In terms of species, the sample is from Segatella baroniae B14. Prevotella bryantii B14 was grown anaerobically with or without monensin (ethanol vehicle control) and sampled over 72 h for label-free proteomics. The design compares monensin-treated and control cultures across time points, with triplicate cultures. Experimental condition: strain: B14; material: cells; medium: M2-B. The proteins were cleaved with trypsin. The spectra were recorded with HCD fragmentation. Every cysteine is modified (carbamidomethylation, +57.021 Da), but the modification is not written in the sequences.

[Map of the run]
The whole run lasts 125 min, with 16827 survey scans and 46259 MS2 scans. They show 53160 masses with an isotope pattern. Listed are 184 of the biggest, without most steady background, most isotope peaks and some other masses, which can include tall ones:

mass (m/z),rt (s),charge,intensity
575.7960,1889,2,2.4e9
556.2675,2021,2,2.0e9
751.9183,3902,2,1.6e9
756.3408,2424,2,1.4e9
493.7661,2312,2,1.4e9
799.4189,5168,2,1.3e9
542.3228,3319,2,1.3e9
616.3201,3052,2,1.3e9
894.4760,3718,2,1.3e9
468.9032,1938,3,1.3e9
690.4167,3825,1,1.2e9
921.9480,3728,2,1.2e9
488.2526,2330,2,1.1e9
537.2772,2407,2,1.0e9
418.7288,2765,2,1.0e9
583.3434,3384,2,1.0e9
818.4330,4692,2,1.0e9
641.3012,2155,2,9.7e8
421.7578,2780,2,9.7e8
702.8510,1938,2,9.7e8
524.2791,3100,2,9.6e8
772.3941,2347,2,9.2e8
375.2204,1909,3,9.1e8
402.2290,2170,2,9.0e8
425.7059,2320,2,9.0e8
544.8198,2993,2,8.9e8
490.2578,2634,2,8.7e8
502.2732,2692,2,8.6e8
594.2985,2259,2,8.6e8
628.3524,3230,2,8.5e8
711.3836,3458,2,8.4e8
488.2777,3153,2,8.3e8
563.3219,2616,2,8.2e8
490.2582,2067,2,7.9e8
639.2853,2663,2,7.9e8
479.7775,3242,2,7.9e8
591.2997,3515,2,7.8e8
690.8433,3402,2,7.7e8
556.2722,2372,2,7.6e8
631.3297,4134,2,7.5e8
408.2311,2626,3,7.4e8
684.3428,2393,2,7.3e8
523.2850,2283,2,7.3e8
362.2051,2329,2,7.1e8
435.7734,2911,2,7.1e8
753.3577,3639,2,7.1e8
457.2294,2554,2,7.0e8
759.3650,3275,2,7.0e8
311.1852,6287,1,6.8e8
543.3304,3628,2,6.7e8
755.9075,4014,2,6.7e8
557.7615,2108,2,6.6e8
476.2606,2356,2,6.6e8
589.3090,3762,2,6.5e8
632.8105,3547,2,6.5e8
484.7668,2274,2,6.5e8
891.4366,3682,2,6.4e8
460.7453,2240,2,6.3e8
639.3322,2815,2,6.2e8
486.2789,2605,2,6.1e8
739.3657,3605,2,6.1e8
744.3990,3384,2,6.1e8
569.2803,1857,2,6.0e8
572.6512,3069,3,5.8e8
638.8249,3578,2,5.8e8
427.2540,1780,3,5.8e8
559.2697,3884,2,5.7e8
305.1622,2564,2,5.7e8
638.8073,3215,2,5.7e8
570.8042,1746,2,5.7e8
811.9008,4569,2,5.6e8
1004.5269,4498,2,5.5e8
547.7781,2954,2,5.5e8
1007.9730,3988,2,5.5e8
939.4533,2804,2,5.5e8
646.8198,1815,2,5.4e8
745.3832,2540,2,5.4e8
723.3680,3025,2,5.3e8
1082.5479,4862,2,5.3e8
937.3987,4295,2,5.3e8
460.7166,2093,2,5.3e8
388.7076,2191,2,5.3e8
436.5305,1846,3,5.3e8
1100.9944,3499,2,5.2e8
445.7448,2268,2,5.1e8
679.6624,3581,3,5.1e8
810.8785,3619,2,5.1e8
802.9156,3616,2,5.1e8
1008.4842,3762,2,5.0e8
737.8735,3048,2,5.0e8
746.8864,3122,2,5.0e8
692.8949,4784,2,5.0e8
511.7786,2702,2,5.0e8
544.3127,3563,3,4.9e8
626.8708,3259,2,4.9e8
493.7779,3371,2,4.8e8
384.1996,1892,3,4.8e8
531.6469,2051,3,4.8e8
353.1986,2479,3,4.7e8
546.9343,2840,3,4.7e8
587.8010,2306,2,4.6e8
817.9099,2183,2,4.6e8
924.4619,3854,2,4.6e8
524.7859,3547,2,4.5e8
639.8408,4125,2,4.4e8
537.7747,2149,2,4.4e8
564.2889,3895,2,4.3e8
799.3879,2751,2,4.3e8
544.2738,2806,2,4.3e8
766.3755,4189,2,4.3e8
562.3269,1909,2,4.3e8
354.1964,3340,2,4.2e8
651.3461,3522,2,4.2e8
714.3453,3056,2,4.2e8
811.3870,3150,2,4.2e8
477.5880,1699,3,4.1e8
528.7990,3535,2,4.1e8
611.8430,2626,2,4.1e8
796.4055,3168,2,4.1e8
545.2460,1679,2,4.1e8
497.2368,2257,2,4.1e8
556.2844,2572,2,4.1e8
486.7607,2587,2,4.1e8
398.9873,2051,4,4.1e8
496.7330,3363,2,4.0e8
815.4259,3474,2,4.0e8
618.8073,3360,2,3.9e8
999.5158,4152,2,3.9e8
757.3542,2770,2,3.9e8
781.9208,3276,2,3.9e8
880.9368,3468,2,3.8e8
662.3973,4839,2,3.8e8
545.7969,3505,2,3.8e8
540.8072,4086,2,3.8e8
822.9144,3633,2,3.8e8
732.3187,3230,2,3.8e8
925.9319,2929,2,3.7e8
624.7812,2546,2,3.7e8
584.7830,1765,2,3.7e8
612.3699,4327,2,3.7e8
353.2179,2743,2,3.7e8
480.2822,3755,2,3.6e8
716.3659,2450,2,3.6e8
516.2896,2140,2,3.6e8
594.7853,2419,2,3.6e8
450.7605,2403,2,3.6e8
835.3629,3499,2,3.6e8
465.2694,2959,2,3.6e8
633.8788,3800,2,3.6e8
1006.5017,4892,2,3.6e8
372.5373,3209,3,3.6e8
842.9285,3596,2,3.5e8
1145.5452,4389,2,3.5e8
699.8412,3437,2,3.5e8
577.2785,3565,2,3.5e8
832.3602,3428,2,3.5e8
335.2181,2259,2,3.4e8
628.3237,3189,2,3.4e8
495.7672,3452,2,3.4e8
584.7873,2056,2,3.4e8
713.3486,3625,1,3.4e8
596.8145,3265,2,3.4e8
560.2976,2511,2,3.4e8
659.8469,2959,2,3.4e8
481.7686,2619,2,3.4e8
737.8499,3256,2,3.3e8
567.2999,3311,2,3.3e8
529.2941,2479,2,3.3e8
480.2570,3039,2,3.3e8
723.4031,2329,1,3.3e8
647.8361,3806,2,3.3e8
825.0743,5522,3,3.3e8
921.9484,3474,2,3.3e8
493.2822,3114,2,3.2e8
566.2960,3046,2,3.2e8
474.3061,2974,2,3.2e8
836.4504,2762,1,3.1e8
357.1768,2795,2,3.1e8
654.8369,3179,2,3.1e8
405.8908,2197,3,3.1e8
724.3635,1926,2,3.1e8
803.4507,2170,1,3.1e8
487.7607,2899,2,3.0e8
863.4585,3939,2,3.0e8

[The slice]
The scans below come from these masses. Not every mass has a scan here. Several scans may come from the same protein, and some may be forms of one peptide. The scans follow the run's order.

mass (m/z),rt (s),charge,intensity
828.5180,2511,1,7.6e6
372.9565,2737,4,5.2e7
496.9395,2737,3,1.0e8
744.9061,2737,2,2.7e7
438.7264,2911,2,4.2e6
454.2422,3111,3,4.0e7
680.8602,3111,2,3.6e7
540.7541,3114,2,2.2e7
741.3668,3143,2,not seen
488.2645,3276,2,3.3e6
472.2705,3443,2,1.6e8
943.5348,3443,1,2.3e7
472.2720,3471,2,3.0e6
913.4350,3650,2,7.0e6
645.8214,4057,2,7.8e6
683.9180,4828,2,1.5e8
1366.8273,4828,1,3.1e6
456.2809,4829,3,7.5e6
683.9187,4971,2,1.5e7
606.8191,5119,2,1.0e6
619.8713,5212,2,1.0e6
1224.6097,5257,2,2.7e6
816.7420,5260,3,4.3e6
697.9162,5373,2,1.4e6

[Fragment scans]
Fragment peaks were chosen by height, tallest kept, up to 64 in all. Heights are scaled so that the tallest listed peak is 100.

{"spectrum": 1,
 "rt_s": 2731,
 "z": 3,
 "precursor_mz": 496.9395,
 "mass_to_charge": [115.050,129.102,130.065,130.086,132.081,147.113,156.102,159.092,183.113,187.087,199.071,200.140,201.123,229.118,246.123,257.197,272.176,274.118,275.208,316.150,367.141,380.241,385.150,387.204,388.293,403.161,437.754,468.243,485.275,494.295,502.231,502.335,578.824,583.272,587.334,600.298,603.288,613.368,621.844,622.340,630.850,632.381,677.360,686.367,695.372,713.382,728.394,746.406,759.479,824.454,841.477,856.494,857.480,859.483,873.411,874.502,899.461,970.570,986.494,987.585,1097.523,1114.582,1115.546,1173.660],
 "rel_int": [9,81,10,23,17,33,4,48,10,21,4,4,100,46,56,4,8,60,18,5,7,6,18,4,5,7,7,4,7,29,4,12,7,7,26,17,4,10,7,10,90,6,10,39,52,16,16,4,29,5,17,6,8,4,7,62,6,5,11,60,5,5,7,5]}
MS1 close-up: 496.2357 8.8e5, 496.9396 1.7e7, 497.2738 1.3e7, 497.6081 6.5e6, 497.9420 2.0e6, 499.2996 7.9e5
Fragment ions: y1 (147.113), y2 (275.208), y3 (388.293), y4 (502.335), y6 (759.479), y6²⁺ (380.241), y7 (874.502), y7²⁺ (437.754), y8 (987.585), y8²⁺ (494.295), y9 (1173.660), y9²⁺ (587.334), y10²⁺ (630.850), y11²⁺ (695.372), b2 (229.118), b3 (316.150), b4 (502.231), y1-H2O (129.102), y1-NH3 (130.086), y2-H2O (257.197), y5-H2O (613.368), y7-H2O (856.494), y7-NH3 (857.480), y9-NH3²⁺ (578.824), y10-H2O²⁺ (621.844), y10-NH3²⁺ (622.340), y11-H2O²⁺ (686.367), a2 (201.123), internal SW-CO (246.123), internal SW (274.118), internal ESW-H2O (385.150), internal SWL (387.204), internal ESW (403.161), internal KENL (485.275), W immonium (159.092)
Proposed sequence: VESWLDKENLKK (prob. 99%)

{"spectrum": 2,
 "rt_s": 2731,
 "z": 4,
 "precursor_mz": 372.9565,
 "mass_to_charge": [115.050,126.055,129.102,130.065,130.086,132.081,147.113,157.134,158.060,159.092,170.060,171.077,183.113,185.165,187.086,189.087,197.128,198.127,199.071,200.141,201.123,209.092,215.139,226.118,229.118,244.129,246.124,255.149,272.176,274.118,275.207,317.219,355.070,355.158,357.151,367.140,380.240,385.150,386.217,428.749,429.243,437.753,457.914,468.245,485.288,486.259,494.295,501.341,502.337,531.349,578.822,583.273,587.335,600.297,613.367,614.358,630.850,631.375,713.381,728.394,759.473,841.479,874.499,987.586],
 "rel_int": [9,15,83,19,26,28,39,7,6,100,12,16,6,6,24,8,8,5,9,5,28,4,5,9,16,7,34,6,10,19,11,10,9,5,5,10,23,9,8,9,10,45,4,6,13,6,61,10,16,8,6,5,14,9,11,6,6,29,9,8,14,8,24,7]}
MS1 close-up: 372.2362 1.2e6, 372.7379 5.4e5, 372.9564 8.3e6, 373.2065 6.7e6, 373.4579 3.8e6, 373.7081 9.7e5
The same neutral mass as scan 1, at another charge and at about the same time. The peaks in common include that scan's y6, y6²⁺, y7, y7²⁺, y8, y8²⁺, y9²⁺ and y10²⁺.
Fragment ions: y1 (147.113), y2 (275.207), y4 (502.337), y5 (631.375), y6 (759.473), y6²⁺ (380.240), y7 (874.499), y7²⁺ (437.753), y8 (987.586), y8²⁺ (494.295), y9²⁺ (587.335), y10²⁺ (630.850), b2 (229.118), y1-H2O (129.102), y1-NH3 (130.086), y5-H2O (613.367), y7-H2O²⁺ (428.749), y7-NH3²⁺ (429.243), y8-H2O²⁺ (485.288), y9-NH3²⁺ (578.822), a2 (201.123), internal DK (244.129), internal SW-CO (246.124), internal SW (274.118), internal LDKE (486.259), W immonium (159.092)
Proposed sequence: VESWLDKENLKK (prob. 99%)

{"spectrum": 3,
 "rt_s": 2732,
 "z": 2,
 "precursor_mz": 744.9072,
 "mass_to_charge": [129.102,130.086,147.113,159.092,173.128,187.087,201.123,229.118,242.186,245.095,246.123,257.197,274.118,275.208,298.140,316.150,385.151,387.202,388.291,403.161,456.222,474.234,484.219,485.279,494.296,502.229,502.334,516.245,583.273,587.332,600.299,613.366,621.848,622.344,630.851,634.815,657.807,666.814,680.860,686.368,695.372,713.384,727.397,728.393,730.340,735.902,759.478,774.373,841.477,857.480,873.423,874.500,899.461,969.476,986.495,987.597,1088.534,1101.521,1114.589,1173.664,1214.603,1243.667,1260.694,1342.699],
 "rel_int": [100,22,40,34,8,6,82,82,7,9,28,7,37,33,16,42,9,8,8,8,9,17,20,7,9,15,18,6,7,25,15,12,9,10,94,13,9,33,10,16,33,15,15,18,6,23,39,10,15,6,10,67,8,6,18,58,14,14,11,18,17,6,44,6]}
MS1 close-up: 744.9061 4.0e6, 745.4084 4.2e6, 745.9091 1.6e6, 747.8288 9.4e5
Same neutral mass as scan 2, at another charge and at about the same time. Recurring here: scan 2's y1, y2, y4, y6, y7, y8²⁺, y9²⁺ and y10²⁺.
Fragment ions: y1 (147.113), y2 (275.208), y3 (388.291), y4 (502.334), y6 (759.478), y7 (874.500), y8²⁺ (494.296), y9 (1173.664), y9²⁺ (587.332), y10 (1260.694), y10²⁺ (630.851), y11²⁺ (695.372), b2 (229.118), b3 (316.150), b4 (502.229), b6 (730.340), b9 (1101.521), b10 (1214.603), b11 (1342.699), y1-H2O (129.102), y1-NH3 (130.086), y2-H2O (257.197), y5-H2O (613.366), y7-NH3 (857.480), y10-NH3 (1243.667), y10-H2O²⁺ (621.848), y11-H2O²⁺ (686.368), b3-H2O (298.140), b4-H2O (484.219), b8-H2O (969.476), a2 (201.123), a4 (474.234), p-H2O²⁺ (735.902), internal LK (242.186), internal SW-CO (246.123), internal SW (274.118), internal ESW-H2O (385.151), internal SWL (387.202), internal ESW (403.161), internal ESWL (516.245), W immonium (159.092), y10-H2O²⁺ M+1 (622.344)
Proposed sequence: VESWLDKENLKK (prob. 99%)

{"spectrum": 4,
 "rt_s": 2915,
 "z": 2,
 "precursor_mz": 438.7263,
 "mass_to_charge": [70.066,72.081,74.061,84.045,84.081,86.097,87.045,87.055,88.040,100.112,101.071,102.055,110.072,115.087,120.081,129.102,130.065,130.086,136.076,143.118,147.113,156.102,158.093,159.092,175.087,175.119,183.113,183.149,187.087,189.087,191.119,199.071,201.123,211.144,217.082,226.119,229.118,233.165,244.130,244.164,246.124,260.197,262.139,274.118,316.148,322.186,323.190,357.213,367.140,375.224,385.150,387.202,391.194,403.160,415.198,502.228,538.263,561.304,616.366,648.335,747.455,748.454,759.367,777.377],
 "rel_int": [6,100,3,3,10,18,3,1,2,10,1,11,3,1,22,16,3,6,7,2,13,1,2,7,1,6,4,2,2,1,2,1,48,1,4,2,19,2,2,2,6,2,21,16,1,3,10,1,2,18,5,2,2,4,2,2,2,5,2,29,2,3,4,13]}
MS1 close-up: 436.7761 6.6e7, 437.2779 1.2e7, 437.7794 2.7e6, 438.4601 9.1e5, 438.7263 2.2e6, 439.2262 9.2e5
Compared with scan 1, the neutral mass is about 612.36 Da lighter. The peaks in common include scan 1's b2, b3, b4 and y1. Shifted by that mass: scan 1's y7 to 262.139 (y2 here), y8 to 375.224 (y3 here), y9 to 561.304 (y4 here).
Fragment ions: y1 (147.113), y2 (262.139), y3 (375.224), y4 (561.304), y5 (648.335), y6 (777.377), b2 (229.118), b3 (316.148), b4 (502.228), y1-H2O (129.102), y1-NH3 (130.086), y2-H2O (244.130), y3-H2O (357.213), y6-H2O (759.367), a2 (201.123), internal ES-CO (189.087), internal ES-H2O (199.071), internal ES (217.082), internal SW-CO (246.124), internal SW (274.118), internal ESW-H2O (385.150), internal SWL (387.202), internal ESW (403.160), internal WLD (415.198), V immonium (72.081), E-H2O immonium (84.045), K-NH3 immonium (84.081), L/I immonium (86.097), D immonium (88.040), E immonium (102.055), W immonium (159.092)
Proposed sequence: VESWLDK (prob. 99%)

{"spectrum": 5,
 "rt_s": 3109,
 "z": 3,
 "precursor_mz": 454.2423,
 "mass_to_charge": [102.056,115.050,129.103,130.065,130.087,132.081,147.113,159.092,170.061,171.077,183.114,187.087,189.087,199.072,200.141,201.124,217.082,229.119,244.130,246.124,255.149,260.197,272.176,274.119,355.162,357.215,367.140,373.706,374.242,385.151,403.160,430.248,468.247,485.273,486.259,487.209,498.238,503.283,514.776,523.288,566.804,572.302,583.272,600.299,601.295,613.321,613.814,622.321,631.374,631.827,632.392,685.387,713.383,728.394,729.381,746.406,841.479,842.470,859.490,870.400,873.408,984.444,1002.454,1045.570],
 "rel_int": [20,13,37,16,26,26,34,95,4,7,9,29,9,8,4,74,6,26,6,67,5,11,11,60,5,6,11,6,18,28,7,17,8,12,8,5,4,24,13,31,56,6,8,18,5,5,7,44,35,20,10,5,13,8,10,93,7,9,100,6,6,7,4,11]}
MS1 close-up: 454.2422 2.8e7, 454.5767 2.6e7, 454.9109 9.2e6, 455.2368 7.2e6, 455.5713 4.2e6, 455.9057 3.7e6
Relative to scan 1, this peptide measures about 128.09 Da lighter. The peaks in common include that scan's b2 and y1. Moved by the same mass, divided by the ion's charge: scan 1's y3 to 260.197 (y2 here), y4 to 374.242 (y3 here), y6 to 631.374 (y5 here), y7 to 746.406 (y6 here), y7²⁺ to 373.706 (y6²⁺ here).
Fragment ions: y1 (147.113), y2 (260.197), y3 (374.242), y4 (503.283), y5 (631.374), y6 (746.406), y6²⁺ (373.706), y7 (859.490), y7²⁺ (430.248), y8 (1045.570), y8²⁺ (523.288), y9²⁺ (566.804), b2 (229.119), y1-H2O (129.103), y1-NH3 (130.087), y3-NH3 (357.215), y4-H2O (485.273), y4-NH3 (486.259), y6-H2O (728.394), y6-NH3 (729.381), y7-H2O (841.479), y7-NH3 (842.470), y8-NH3²⁺ (514.776), y10-H2O²⁺ (622.321), a2 (201.124), internal ES-CO (189.087), internal ES-H2O (199.072), internal ES (217.082), internal DK (244.130), internal SW-CO (246.124), internal SW (274.119), internal ESW-H2O (385.151), internal ESW (403.160), E immonium (102.056), W immonium (159.092)
Proposed sequence: VESWLDKENLK (prob. 99%)

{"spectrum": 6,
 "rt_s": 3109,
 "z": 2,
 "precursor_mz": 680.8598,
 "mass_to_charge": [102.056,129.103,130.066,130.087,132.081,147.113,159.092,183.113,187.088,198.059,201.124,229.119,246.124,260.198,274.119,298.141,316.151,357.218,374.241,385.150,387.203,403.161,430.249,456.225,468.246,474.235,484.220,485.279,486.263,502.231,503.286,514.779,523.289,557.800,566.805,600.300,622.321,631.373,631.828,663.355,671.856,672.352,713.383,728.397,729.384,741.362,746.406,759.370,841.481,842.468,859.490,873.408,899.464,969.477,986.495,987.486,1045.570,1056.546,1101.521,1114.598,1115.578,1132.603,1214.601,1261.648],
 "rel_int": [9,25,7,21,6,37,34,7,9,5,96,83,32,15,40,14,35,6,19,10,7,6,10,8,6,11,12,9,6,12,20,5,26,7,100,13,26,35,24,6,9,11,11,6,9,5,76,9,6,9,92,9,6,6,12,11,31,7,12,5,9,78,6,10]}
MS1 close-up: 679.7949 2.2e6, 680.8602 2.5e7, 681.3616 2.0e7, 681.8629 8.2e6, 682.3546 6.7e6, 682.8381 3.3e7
Same neutral mass as scan 5, in a different charge state and at about the same time. The peaks in common include scan 5's y4, y5, y6, y7, y7²⁺, y8, y8²⁺ and y9²⁺.
Fragment ions: y1 (147.113), y2 (260.198), y3 (374.241), y4 (503.286), y5 (631.373), y6 (746.406), y7 (859.490), y7²⁺ (430.249), y8 (1045.570), y8²⁺ (523.289), y9 (1132.603), y9²⁺ (566.805), y10 (1261.648), b2 (229.119), b3 (316.151), b4 (502.231), b8 (987.486), b9 (1101.521), b10 (1214.601), y1-H2O (129.103), y1-NH3 (130.087), y3-NH3 (357.218), y6-H2O (728.397), y6-NH3 (729.384), y7-H2O (841.481), y7-NH3 (842.468), y8-NH3²⁺ (514.779), y9-H2O (1114.598), y9-NH3 (1115.578), y9-H2O²⁺ (557.800), y10-H2O²⁺ (622.321), b3-H2O (298.141), b4-H2O (484.220), b8-H2O (969.477), a2 (201.124), a4 (474.235), p-H2O²⁺ (671.856), p-NH3²⁺ (672.352), internal SW-CO (246.124), internal SW (274.119), internal ESW-H2O (385.150), internal SWL (387.203), internal ESW (403.161), E immonium (102.056), W immonium (159.092)
Proposed sequence: VESWLDKENLK (prob. 99%)

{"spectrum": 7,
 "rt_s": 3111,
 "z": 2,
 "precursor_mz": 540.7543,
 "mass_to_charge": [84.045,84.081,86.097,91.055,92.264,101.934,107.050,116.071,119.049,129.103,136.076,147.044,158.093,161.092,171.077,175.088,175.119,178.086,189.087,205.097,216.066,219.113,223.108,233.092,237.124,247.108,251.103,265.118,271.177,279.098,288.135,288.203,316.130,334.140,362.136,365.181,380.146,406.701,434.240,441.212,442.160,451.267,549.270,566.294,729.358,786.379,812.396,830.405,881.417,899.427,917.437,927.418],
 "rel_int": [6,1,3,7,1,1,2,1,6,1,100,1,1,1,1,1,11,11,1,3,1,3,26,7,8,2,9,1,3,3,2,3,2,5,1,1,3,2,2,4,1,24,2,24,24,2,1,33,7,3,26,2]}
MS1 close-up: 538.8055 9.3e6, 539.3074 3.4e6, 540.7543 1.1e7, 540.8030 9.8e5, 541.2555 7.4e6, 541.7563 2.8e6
Fragment ions: y1 (175.119), y2 (288.203), y3 (451.267), y4 (566.294), y5 (729.358), y5²⁺ (365.181), y6 (830.405), y7 (917.437), b2 (251.103), y1-NH3 (158.093), y2-NH3 (271.177), y3-NH3 (434.240), y4-NH3 (549.270), y6-H2O (812.396), y6-H2O²⁺ (406.701), y7-H2O (899.427), b2-H2O (233.092), b3-H2O (334.140), a2 (223.108), internal ST-CO (161.092), internal ST-H2O (171.077), internal ST (189.087), internal TY-CO (237.124), internal TY-H2O (247.108), internal TY (265.118), internal YD (279.098), internal TYD-H2O (362.136), internal TYD (380.146), internal YDY (442.160), L/I immonium (86.097), Y immonium (136.076)
Proposed sequence: YSTYDYLR (prob. 99%)

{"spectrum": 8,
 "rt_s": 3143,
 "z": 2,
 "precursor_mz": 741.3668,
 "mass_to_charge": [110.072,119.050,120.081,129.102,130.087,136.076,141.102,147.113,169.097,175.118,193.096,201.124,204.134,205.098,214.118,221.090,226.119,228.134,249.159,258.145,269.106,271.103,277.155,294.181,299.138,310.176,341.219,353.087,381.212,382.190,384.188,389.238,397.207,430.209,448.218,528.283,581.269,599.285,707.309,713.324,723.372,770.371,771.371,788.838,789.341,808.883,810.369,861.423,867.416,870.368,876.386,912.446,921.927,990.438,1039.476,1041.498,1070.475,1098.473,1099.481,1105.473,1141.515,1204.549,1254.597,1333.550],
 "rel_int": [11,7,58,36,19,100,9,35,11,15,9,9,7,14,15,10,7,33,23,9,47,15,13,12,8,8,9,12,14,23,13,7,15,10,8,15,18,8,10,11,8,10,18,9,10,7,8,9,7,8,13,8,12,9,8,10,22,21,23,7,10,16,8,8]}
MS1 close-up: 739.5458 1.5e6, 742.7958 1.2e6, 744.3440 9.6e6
Fragment ions: y1 (147.113), y2 (204.134), y7 (810.369), y9 (1070.475), y10 (1141.515), y11 (1254.597), b2 (228.134), b3 (341.219), y1-H2O (129.102), y1-NH3 (130.087), Y immonium (136.076)
Proposed sequence: VQIAPYYQDAEGK (prob. 99%)

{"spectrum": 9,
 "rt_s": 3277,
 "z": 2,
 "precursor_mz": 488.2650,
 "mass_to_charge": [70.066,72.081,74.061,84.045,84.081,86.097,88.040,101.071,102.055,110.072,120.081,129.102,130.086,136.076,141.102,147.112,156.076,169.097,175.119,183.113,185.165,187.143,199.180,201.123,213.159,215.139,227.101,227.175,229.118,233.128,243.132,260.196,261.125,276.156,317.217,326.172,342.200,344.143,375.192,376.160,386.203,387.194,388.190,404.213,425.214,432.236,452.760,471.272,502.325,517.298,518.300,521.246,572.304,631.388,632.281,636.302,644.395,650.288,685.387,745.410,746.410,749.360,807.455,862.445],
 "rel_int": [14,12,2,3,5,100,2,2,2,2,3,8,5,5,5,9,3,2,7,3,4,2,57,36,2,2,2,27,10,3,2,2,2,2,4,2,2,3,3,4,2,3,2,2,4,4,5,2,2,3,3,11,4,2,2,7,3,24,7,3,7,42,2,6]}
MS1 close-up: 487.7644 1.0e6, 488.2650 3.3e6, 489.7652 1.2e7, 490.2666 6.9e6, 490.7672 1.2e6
Fragment ions: y1 (175.119), y3 (521.246), y4 (650.288), y5 (749.360), y6 (862.445), b2 (227.175), y2-NH3 (376.160), y4-H2O (632.281), a2 (199.180), internal LV-CO (185.165), internal VE-CO (201.123), internal LV (213.159), internal VE (229.118), internal LVE (342.200), V immonium (72.081), E-H2O immonium (84.045), L/I immonium (86.097), Q immonium (101.071), E immonium (102.055)
Proposed sequence: LLVEQW[+31.9898]R (prob. 90%)

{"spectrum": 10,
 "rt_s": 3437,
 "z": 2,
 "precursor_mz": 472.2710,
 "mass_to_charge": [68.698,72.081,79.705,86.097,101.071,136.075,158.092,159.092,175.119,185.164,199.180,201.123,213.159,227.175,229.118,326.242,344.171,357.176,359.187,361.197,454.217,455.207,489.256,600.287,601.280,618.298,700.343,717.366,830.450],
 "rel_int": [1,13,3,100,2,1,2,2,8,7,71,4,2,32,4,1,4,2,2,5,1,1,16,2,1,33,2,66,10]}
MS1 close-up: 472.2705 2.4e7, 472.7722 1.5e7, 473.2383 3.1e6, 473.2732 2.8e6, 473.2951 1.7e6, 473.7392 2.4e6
Against scan 9, the neutral mass is about 31.99 Da lighter. Shared peaks include scan 9's b2 and y1. Shifted by that mass: that scan's y3 to 489.256, y4 to 618.298, y5 to 717.366, y6 to 830.450.
Fragment ions: y1 (175.119), y2 (361.197), y3 (489.256), y4 (618.298), y5 (717.366), y5²⁺ (359.187), y6 (830.450), b2 (227.175), b3 (326.242), y1-NH3 (158.092), y2-NH3 (344.171), y4-H2O (600.287), y5-NH3 (700.343), a2 (199.180), internal LV-CO (185.164), internal VE-CO (201.123), internal LV (213.159), internal VE (229.118), internal VEQ (357.176), V immonium (72.081), L/I immonium (86.097), Q immonium (101.071), W immonium (159.092)
Proposed sequence: LLVEQWR (prob. 99%)

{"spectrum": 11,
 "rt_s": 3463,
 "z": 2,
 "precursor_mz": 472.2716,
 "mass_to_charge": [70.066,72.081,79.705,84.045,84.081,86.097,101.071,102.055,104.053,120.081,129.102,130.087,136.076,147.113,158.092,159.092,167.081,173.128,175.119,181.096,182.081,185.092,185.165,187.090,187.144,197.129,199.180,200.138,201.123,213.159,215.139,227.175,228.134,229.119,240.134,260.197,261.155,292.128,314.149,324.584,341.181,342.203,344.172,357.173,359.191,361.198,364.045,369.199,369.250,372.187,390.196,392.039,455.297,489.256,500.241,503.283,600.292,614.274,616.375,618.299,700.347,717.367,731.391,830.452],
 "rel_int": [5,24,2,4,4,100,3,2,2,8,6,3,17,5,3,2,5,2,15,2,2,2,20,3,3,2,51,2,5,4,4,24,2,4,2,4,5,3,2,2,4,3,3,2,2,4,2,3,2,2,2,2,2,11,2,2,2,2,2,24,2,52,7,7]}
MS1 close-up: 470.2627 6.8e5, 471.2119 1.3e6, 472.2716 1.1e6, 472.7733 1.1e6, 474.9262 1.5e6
The same precursor as scan 10 and at about the same time. Shared peaks include scan 10's b2, y1, y2, y3, y4, y5, y5²⁺ and y6.
Fragment ions: y1 (175.119), y2 (361.198), y3 (489.256), y4 (618.299), y5 (717.367), y5²⁺ (359.191), y6 (830.452), b2 (227.175), y1-NH3 (158.092), y2-NH3 (344.172), y4-H2O (600.292), a2 (199.180), internal LV-CO (185.165), internal VE-CO (201.123), internal LV (213.159), internal VE (229.119), internal LVE (342.203), V immonium (72.081), E-H2O immonium (84.045), L/I immonium (86.097), Q immonium (101.071), E immonium (102.055), W immonium (159.092)
Proposed sequence: LLVEQWR (prob. 99%)

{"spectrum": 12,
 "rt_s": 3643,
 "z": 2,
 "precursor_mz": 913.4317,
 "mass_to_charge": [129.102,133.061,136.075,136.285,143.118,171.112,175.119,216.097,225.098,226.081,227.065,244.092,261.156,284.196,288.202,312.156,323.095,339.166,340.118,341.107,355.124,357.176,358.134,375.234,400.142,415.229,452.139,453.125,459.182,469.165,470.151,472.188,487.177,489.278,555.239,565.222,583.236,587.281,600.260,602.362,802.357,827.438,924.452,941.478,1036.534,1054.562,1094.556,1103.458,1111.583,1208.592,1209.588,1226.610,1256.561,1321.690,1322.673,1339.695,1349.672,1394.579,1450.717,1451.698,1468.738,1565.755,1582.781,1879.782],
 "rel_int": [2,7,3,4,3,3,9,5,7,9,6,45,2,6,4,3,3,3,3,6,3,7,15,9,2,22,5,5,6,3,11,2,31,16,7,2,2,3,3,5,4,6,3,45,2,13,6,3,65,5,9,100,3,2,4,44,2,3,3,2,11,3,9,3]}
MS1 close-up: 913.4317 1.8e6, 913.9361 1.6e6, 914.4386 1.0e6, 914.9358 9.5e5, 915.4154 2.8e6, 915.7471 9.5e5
Fragment ions: y2 (261.156), y4 (415.229), y6 (587.281), b2 (171.112), b3 (284.196), y1-H2O (129.102), a2 (143.118), Y immonium (136.075)
Proposed sequence: GILFYQGCSNVGDPGNK (prob. 90%)

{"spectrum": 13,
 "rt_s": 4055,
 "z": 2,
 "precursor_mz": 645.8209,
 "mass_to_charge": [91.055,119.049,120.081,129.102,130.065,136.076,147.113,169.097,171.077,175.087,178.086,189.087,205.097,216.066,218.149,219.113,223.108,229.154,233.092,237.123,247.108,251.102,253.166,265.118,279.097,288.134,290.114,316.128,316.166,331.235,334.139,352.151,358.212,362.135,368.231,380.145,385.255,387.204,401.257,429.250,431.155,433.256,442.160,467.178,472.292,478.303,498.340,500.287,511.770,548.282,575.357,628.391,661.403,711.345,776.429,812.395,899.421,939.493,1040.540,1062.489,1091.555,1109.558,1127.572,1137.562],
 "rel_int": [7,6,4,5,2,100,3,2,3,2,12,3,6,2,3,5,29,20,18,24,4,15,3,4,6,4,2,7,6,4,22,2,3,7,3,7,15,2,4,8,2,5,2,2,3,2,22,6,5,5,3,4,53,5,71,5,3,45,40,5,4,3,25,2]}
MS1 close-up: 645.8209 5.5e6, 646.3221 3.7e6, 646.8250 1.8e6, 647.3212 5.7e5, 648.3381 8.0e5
Compared with scan 7, the neutral mass is about 210.13 Da heavier. Recurring here: that scan's b2. Shifted by that mass: that scan's y1 to 385.255 (y3 here), y2 to 498.340 (y4 here), y3 to 661.403 (y5 here), y4 to 776.429 (y6 here), y5 to 939.493 (y7 here).
Fragment ions: y2 (229.154), y3 (385.255), y4 (498.340), y5 (661.403), y6 (776.429), y7 (939.493), y8 (1040.540), y9 (1127.572), b2 (251.102), b3 (352.151), b8 (1062.489), y3-NH3 (368.231), y8-H2O²⁺ (511.770), y9-H2O (1109.558), b2-H2O (233.092), b3-H2O (334.139), a2 (223.108), internal ST-H2O (171.077), internal ST (189.087), internal TY-CO (237.123), internal TY-H2O (247.108), internal TY (265.118), internal YD (279.097), internal TYD-H2O (362.135), internal TYD (380.145), internal YLR (433.256), internal YDY (442.160), internal STYD (467.178), internal DYLR (548.282), Y immonium (136.076)
Proposed sequence: YSTYDYLRPL (prob. 99%)

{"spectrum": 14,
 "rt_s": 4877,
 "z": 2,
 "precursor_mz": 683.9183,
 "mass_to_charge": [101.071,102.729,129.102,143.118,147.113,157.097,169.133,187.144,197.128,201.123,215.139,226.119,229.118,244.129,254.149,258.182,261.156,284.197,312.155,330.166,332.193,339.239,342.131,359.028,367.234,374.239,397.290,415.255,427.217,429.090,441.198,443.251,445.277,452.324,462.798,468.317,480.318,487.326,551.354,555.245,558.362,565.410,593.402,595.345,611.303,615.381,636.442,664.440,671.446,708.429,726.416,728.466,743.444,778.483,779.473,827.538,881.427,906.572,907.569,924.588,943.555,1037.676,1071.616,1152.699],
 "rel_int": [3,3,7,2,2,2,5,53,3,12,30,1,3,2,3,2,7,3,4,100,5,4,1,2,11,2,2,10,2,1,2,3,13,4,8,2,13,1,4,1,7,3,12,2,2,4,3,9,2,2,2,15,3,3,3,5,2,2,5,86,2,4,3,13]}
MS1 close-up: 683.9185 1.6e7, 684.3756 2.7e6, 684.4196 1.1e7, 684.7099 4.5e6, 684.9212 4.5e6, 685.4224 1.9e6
Fragment ions: y1 (147.113), y2 (261.156), y3 (332.193), y4 (445.277), y5 (558.362), y6 (671.446), y7 (728.466), y8 (827.538), y9 (924.588), y9²⁺ (462.798), y10 (1037.676), y11 (1152.699), b2 (215.139), b3 (330.166), b4 (443.251), y1-H2O (129.102), y2-NH3 (244.129), y9-NH3 (907.569), b2-H2O (197.128), b3-H2O (312.155), a2 (187.144), a4 (415.255), internal VG (157.097), internal LD-CO (201.123), internal LD (229.118), internal PVG (254.149), internal GLI (284.197), internal IPVG (367.234), internal PVGLI (480.318), internal PVGLIL (593.402)
Proposed sequence: TLDIPVGLILANK (prob. 99%)

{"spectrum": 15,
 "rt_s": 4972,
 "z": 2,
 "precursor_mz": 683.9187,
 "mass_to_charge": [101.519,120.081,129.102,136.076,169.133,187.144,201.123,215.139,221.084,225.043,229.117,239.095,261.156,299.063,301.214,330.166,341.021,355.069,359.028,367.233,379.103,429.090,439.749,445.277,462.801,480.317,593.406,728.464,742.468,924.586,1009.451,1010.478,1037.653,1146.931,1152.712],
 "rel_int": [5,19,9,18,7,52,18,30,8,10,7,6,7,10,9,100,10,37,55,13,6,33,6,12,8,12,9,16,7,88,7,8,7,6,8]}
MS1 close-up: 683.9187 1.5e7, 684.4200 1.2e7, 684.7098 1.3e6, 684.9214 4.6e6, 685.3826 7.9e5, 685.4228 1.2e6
Same precursor as scan 14, but 2 min later. Shared peaks include that scan's b2, b3, y2, y4, y7, y9, y9²⁺ and y11.
Fragment ions: y2 (261.156), y4 (445.277), y7 (728.464), y9 (924.586), y9²⁺ (462.801), y11 (1152.712), b2 (215.139), b3 (330.166), y1-H2O (129.102), a2 (187.144), internal LD-CO (201.123), internal LD (229.117), internal IPVG (367.233), internal PVGLI (480.317), internal PVGLIL (593.406)
Proposed sequence: TLDIPVGLILANK (prob. 99%)

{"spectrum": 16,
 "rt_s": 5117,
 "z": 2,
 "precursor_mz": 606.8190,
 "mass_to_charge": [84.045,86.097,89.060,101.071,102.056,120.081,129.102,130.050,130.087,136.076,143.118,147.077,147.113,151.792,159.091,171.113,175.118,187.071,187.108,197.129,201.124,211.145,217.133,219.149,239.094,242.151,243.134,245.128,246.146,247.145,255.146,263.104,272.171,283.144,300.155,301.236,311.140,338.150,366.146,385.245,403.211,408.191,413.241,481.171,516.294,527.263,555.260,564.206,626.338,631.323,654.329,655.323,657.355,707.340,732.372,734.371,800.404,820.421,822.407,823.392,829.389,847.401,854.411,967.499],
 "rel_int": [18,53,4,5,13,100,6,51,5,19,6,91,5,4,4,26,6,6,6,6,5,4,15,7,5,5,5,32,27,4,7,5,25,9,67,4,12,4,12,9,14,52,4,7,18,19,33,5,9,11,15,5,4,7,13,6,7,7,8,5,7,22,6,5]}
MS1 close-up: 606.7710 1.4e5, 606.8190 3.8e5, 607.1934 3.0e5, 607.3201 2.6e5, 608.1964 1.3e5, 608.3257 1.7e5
Fragment ions: y1 (147.077), y2 (246.146), y6 (800.404), b2 (171.113), b3 (300.155), b4 (413.241), b6 (657.355), b7 (820.421), b8 (967.499), y1-NH3 (130.050), a2 (143.118), a4 (385.245), internal GE (187.071), internal IP (211.145), internal PF-CO (217.133), internal FV-CO (219.149), internal EI (243.134), internal PF (245.128), internal FV (247.145), internal FY-CO (283.144), internal FY (311.140), internal PFY (408.191), internal PFYF (555.260), internal PFYFV (654.329), E-H2O immonium (84.045), L/I immonium (86.097), Q immonium (101.071), E immonium (102.056), F immonium (120.081), Y immonium (136.076)
Proposed sequence: LGEIPFYFVQ (prob. 99%)

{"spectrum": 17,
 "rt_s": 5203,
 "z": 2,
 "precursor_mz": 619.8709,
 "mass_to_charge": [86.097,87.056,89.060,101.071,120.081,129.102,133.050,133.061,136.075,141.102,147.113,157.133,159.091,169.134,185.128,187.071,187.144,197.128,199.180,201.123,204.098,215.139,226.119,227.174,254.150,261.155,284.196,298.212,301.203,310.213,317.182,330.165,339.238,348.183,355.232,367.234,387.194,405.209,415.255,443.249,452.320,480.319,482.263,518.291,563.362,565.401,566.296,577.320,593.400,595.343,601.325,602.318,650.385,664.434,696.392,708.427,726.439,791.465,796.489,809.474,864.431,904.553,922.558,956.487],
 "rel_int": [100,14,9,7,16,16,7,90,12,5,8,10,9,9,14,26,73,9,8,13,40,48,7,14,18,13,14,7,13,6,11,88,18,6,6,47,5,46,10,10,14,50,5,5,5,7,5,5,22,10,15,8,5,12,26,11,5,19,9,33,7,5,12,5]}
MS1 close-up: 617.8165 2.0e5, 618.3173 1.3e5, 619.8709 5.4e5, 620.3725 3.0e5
Against scan 14, this peptide measures about 128.09 Da lighter. Recurring here: scan 14's b2, b3 and b4. Shifted by that mass: scan 14's y2 to 133.061 (y1 here), y3 to 204.098 (y2 here), y4 to 317.182 (y3 here), y9 to 796.489 (y8 here).
Fragment ions: y1 (133.061), y2 (204.098), y3 (317.182), y8 (796.489), b2 (215.139), b3 (330.165), b4 (443.249), b7 (696.392), b8 (809.474), b9 (922.558), y2-NH3 (187.071), b2-H2O (197.128), b8-H2O (791.465), b9-H2O (904.553), a2 (187.144), a4 (415.255), internal LA-CO (157.133), internal LA (185.128), internal LI-CO (199.180), internal LI (227.174), internal PVG (254.150), internal GLI (284.196), internal ILA (298.212), internal IPV (310.213), internal IPVG (367.234), internal PVGLI (480.319), internal PVGLIL (593.400), L/I immonium (86.097), N immonium (87.056)
Proposed sequence: TLDIPVGLILAN (prob. 99%)

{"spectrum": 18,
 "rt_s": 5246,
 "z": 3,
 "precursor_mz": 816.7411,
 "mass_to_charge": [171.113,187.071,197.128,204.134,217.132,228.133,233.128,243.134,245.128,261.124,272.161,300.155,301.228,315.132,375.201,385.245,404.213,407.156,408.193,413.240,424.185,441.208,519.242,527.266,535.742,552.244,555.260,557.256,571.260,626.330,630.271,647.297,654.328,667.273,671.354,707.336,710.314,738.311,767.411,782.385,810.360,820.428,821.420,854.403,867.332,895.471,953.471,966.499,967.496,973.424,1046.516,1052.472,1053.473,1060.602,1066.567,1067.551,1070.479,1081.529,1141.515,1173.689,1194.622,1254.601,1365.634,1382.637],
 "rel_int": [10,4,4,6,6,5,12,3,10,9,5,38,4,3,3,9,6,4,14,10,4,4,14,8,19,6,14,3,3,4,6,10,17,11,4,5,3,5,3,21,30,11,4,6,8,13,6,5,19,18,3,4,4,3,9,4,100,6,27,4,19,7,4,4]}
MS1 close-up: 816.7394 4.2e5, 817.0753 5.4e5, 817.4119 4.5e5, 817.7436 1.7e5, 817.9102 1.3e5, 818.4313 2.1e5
Compared with scan 8, this peptide measures about 966.48 Da heavier. Recurring here: scan 8's y2, y7, y9, y10 and y11. Moved by the same mass: that scan's b2 to 1194.622 (b10 here).
Fragment ions: y2 (204.134), y4 (404.213), y5 (519.242), y6 (647.297), y7 (810.360), y8 (973.424), y9 (1070.479), y9²⁺ (535.742), y10 (1141.515), y10²⁺ (571.260), y11 (1254.601), b2 (171.113), b3 (300.155), b4 (413.240), b7 (820.428), b8 (967.496), b9 (1066.567), b10 (1194.622), y6-NH3 (630.271), y9-H2O (1052.472), y12-NH3 (1365.634), a3 (272.161), a4 (385.245), internal GE (187.071), internal PF-CO (217.132), internal VQ (228.133), internal PY-CO (233.128), internal EI (243.134), internal PF (245.128), internal PY (261.124), internal QDA (315.132), internal FVQ (375.201), internal YQD (407.156), internal PFY (408.193), internal PYY (424.185), internal PYYQ (552.244), internal PFYF (555.260), internal PFYFV (654.328), internal PYYQD (667.273), internal PYYQDA (738.311), internal PFYFVQ (782.385), y9-H2O M+1 (1053.473)
Proposed sequence: LGEIPFYFVQIAPYYQDAEGK (prob. 99%)

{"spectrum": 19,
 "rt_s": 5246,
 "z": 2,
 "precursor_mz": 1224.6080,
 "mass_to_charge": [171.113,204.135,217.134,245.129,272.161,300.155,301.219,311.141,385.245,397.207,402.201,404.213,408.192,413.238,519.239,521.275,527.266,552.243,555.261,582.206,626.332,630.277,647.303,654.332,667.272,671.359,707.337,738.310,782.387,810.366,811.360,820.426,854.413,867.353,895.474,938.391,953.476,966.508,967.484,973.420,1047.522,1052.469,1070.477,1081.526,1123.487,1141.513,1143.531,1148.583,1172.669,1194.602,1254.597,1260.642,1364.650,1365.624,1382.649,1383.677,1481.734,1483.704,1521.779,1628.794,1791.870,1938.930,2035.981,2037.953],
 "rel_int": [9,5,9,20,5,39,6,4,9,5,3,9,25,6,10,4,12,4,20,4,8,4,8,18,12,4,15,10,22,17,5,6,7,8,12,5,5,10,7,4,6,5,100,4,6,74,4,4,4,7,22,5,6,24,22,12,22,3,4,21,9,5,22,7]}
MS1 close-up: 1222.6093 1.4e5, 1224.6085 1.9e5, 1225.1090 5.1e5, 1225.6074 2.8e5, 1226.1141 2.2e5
Same neutral mass as scan 18, at another charge and at about the same time. The peaks in common include scan 18's y4, y5, y6, y7, y8, y9, y10 and y11.
Fragment ions: y2 (204.135), y4 (404.213), y5 (519.239), y6 (647.303), y7 (810.366), y8 (973.420), y9 (1070.477), y10 (1141.513), y11 (1254.597), y12 (1382.649), y13 (1481.734), y14 (1628.794), y15 (1791.870), y16 (1938.930), y17 (2035.981), b2 (171.113), b3 (300.155), b4 (413.238), b7 (820.426), b8 (967.484), b10 (1194.602), y6-NH3 (630.277), y9-H2O (1052.469), y10-H2O (1123.487), y12-H2O (1364.650), y12-NH3 (1365.624), a3 (272.161), a4 (385.245), internal PF-CO (217.134), internal PF (245.129), internal FY (311.141), internal GEIP (397.207), internal PFY (408.192), internal IPFY (521.275), internal PYYQ (552.243), internal PFYF (555.261), internal PFYFV (654.332), internal PYYQD (667.272), internal PYYQDA (738.310), internal PFYFVQ (782.387)
Proposed sequence: LGEIPFYFVQIAPYYQDAEGK (prob. 99%)

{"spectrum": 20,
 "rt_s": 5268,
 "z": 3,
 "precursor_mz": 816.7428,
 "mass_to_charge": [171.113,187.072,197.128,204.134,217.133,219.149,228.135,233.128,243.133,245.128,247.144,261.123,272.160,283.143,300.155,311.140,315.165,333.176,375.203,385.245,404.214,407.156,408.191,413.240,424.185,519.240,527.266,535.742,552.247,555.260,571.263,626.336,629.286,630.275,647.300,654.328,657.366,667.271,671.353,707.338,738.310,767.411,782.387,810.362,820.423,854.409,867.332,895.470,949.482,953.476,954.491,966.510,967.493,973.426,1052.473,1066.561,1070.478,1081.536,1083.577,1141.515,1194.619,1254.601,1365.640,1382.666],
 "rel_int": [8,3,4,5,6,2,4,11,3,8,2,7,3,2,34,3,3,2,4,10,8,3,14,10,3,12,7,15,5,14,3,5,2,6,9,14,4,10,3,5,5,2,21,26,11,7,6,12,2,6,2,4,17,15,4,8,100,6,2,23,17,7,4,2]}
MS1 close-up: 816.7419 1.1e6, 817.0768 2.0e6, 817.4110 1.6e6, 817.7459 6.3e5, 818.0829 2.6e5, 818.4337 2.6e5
Same precursor as scan 18 and at about the same time. Shared peaks include scan 18's y6, y7, y8, y9, y9²⁺, y10, y10²⁺ and y11.
Fragment ions: y2 (204.134), y3 (333.176), y4 (404.214), y5 (519.240), y6 (647.300), y7 (810.362), y8 (973.426), y9 (1070.478), y9²⁺ (535.742), y10 (1141.515), y10²⁺ (571.263), y11 (1254.601), y12 (1382.666), b2 (171.113), b3 (300.155), b4 (413.240), b6 (657.366), b7 (820.423), b8 (967.493), b9 (1066.561), b10 (1194.619), y3-H2O (315.165), y6-H2O (629.286), y6-NH3 (630.275), y9-H2O (1052.473), y12-NH3 (1365.640), b8-H2O (949.482), a3 (272.160), a4 (385.245), internal GE (187.072), internal PF-CO (217.133), internal FV-CO (219.149), internal VQ (228.135), internal PY-CO (233.128), internal EI (243.133), internal PF (245.128), internal FV (247.144), internal PY (261.123), internal FY-CO (283.143), internal FY (311.140), internal FVQ (375.203), internal YQD (407.156), internal PFY (408.191), internal PYY (424.185), internal PYYQ (552.247), internal PFYF (555.260), internal PFYFV (654.328), internal PYYQD (667.271), internal PYYQDA (738.310), internal PFYFVQ (782.387)
Proposed sequence: LGEIPFYFVQIAPYYQDAEGK (prob. 99%)

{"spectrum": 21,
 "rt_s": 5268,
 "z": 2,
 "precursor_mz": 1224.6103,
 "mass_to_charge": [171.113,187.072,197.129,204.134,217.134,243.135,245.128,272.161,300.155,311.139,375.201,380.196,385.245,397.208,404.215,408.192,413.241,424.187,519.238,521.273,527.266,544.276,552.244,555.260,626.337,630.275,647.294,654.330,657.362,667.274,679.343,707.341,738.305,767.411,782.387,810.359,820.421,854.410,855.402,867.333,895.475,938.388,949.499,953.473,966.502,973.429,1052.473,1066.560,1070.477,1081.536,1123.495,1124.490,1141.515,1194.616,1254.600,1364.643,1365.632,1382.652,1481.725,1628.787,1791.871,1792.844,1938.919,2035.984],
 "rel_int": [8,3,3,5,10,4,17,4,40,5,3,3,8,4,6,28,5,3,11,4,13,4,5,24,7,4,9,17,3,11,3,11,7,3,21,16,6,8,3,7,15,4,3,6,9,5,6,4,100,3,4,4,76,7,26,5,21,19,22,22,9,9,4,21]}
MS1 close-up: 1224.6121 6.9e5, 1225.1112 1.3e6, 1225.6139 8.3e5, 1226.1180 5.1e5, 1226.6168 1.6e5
The same neutral mass as scan 20, at another charge and at about the same time. Recurring here: that scan's y5, y6, y7, y8, y9, y10, y11 and y12.
Fragment ions: y2 (204.134), y4 (404.215), y5 (519.238), y6 (647.294), y7 (810.359), y8 (973.429), y9 (1070.477), y10 (1141.515), y11 (1254.600), y12 (1382.652), y13 (1481.725), y14 (1628.787), y15 (1791.871), y16 (1938.919), y17 (2035.984), b2 (171.113), b3 (300.155), b4 (413.241), b6 (657.362), b7 (820.421), b9 (1066.560), b10 (1194.616), y6-NH3 (630.275), y9-H2O (1052.473), y10-H2O (1123.495), y10-NH3 (1124.490), y12-H2O (1364.643), y12-NH3 (1365.632), b8-H2O (949.499), a3 (272.161), a4 (385.245), internal GE (187.072), internal PF-CO (217.134), internal EI (243.135), internal PF (245.128), internal FY (311.139), internal FVQ (375.201), internal GEIP (397.208), internal PFY (408.192), internal PYY (424.187), internal IPFY (521.273), internal PYYQ (552.244), internal PFYF (555.260), internal PFYFV (654.330), internal PYYQD (667.274), internal PYYQDA (738.305), internal PFYFVQ (782.387)
Proposed sequence: LGEIPFYFVQIAPYYQDAEGK (prob. 99%)

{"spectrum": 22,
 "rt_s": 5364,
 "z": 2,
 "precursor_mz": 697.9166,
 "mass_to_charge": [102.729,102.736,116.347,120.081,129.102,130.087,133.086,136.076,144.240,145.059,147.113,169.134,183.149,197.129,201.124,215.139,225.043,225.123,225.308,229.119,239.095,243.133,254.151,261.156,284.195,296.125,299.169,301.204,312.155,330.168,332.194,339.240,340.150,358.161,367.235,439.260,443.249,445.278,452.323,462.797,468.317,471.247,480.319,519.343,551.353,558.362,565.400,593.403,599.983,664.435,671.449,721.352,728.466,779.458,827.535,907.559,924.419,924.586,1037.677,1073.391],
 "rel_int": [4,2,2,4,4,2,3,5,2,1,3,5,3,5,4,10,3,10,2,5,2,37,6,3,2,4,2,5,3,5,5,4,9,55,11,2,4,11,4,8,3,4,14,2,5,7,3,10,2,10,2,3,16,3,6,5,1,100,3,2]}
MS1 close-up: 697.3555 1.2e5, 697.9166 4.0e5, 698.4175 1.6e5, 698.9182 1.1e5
Against scan 15, this peptide measures about 28.00 Da heavier. Shared peaks include that scan's y2, y4, y7, y9 and y9²⁺. Moved by the same mass: that scan's b2 to 243.133, b3 to 358.161.
Fragment ions: y1 (147.113), y2 (261.156), y3 (332.194), y4 (445.278), y5 (558.362), y6 (671.449), y7 (728.466), y8 (827.535), y9 (924.586), y9²⁺ (462.797), y10 (1037.677), y10²⁺ (519.343), b2 (243.133), b3 (358.161), b4 (471.247), y1-H2O (129.102), y1-NH3 (130.087), y9-NH3 (907.559), b2-H2O (225.123), b3-H2O (340.150), a2 (215.139), a3 (330.168), a4 (443.249), internal PV-CO (169.134), internal PV (197.129), internal LD-CO (201.124), internal LD (229.119), internal PVG (254.151), internal GLI (284.195), internal IPVG (367.235), internal PVGLI (480.319), internal PVGLIL (593.403)
Proposed sequence: [+27.9949]-TLDIPVGLILANK (prob. 65%); T[+27.9949]LDIPVGLILANK (prob. 25%); something else (prob. 10%)
Same sequence; the site is what is uncertain.

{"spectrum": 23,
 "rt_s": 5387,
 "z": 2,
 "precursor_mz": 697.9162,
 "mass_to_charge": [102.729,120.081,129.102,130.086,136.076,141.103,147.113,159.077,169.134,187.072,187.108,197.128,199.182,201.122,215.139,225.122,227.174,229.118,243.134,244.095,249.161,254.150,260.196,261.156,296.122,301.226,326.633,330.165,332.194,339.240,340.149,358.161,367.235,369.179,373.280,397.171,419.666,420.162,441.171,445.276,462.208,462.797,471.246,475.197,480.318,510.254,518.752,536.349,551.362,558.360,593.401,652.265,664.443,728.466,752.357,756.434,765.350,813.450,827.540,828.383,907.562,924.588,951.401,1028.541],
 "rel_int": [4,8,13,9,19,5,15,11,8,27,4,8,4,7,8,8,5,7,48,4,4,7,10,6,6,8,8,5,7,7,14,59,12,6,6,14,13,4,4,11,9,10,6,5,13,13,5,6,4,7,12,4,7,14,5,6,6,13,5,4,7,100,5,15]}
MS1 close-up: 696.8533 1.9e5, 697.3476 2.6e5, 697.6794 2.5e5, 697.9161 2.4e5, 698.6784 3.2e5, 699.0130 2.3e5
Compared with scan 15, the neutral mass is about 28.00 Da heavier. The peaks in common include scan 15's y2, y4, y7, y9 and y9²⁺. Moved by the same mass: scan 15's b2 to 243.134, b3 to 358.161.
Fragment ions: y1 (147.113), y2 (261.156), y3 (332.194), y4 (445.276), y5 (558.360), y7 (728.466), y8 (827.540), y9 (924.588), y9²⁺ (462.797), b2 (243.134), b3 (358.161), b4 (471.246), y1-H2O (129.102), y1-NH3 (130.086), y9-NH3 (907.562), b2-H2O (225.122), b3-H2O (340.149), a2 (215.139), a3 (330.165), internal PV-CO (169.134), internal PV (197.128), internal LI-CO (199.182), internal LD-CO (201.122), internal LI (227.174), internal LD (229.118), internal PVG (254.150), internal IPVG (367.235), internal PVGLI (480.318), internal PVGLIL (593.401)
Proposed sequence: [+27.9949]-TLDIPVGLILANK (prob. 55%); T[+27.9949]LDIPVGLILANK (prob. 30%); something else (prob. 15%)
Same sequence; the site is what is uncertain.

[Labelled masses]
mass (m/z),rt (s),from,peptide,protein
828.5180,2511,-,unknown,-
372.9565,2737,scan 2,VESWLDKENLKK,Sialic acid-specific 9-O-acetylesterase (D8DY05)
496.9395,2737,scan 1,VESWLDKENLKK,Sialic acid-specific 9-O-acetylesterase (D8DY05)
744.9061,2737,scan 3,VESWLDKENLKK,Sialic acid-specific 9-O-acetylesterase (D8DY05)
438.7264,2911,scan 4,VESWLDK,Sialic acid-specific 9-O-acetylesterase (D8DY05)
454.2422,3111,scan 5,VESWLDKENLK,Sialic acid-specific 9-O-acetylesterase (D8DY05)
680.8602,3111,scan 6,VESWLDKENLK,Sialic acid-specific 9-O-acetylesterase (D8DY05)
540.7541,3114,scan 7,YSTYDYLR,Sialic acid-specific 9-O-acetylesterase (D8DY05)
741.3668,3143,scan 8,VQIAPYYQDAEGK,Sialic acid-specific 9-O-acetylesterase (D8DY05)
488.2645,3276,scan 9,LLVEQW[+31.9898]R,Sialic acid-specific 9-O-acetylesterase (D8DY05)
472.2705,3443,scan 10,LLVEQWR,Sialic acid-specific 9-O-acetylesterase (D8DY05)
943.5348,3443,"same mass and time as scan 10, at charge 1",LLVEQWR,Sialic acid-specific 9-O-acetylesterase (D8DY05)
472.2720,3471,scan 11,LLVEQWR,Sialic acid-specific 9-O-acetylesterase (D8DY05)
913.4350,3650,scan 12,GILFYQGCSNVGDPGNK,Sialic acid-specific 9-O-acetylesterase (D8DY05)
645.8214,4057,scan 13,YSTYDYLRPL,Sialic acid-specific 9-O-acetylesterase (D8DY05)
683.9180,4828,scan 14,TLDIPVGLILANK,Sialic acid-specific 9-O-acetylesterase (D8DY05)
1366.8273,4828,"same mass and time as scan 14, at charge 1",TLDIPVGLILANK,Sialic acid-specific 9-O-acetylesterase (D8DY05)
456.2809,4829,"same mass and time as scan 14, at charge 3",TLDIPVGLILANK,Sialic acid-specific 9-O-acetylesterase (D8DY05)
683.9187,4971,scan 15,TLDIPVGLILANK,Sialic acid-specific 9-O-acetylesterase (D8DY05)
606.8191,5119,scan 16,LGEIPFYFVQ,Sialic acid-specific 9-O-acetylesterase (D8DY05)
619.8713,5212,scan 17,TLDIPVGLILAN,Sialic acid-specific 9-O-acetylesterase (D8DY05)
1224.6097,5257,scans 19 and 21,LGEIPFYFVQIAPYYQDAEGK,Sialic acid-specific 9-O-acetylesterase (D8DY05)
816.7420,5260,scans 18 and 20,LGEIPFYFVQIAPYYQDAEGK,Sialic acid-specific 9-O-acetylesterase (D8DY05)
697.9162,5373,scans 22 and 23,[+27.9949]-TLDIPVGLILANK (site uncertain),Sialic acid-specific 9-O-acetylesterase (D8DY05)

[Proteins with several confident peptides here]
- Scans 1, 2, 3, 4, 5, 6, 7, 8, 9, 10, 11, 12, 13, 14, 15, 16, 17, 18, 19, 20, 21, 22 and 23: 12 peptides of Sialic acid-specific 9-O-acetylesterase (PBR_0354, D8DY05, Segatella baroniae). These scans cover residues 190-202, 207-218, 233-242, 259-275, 282-288 and 293-313 of its 485 residues.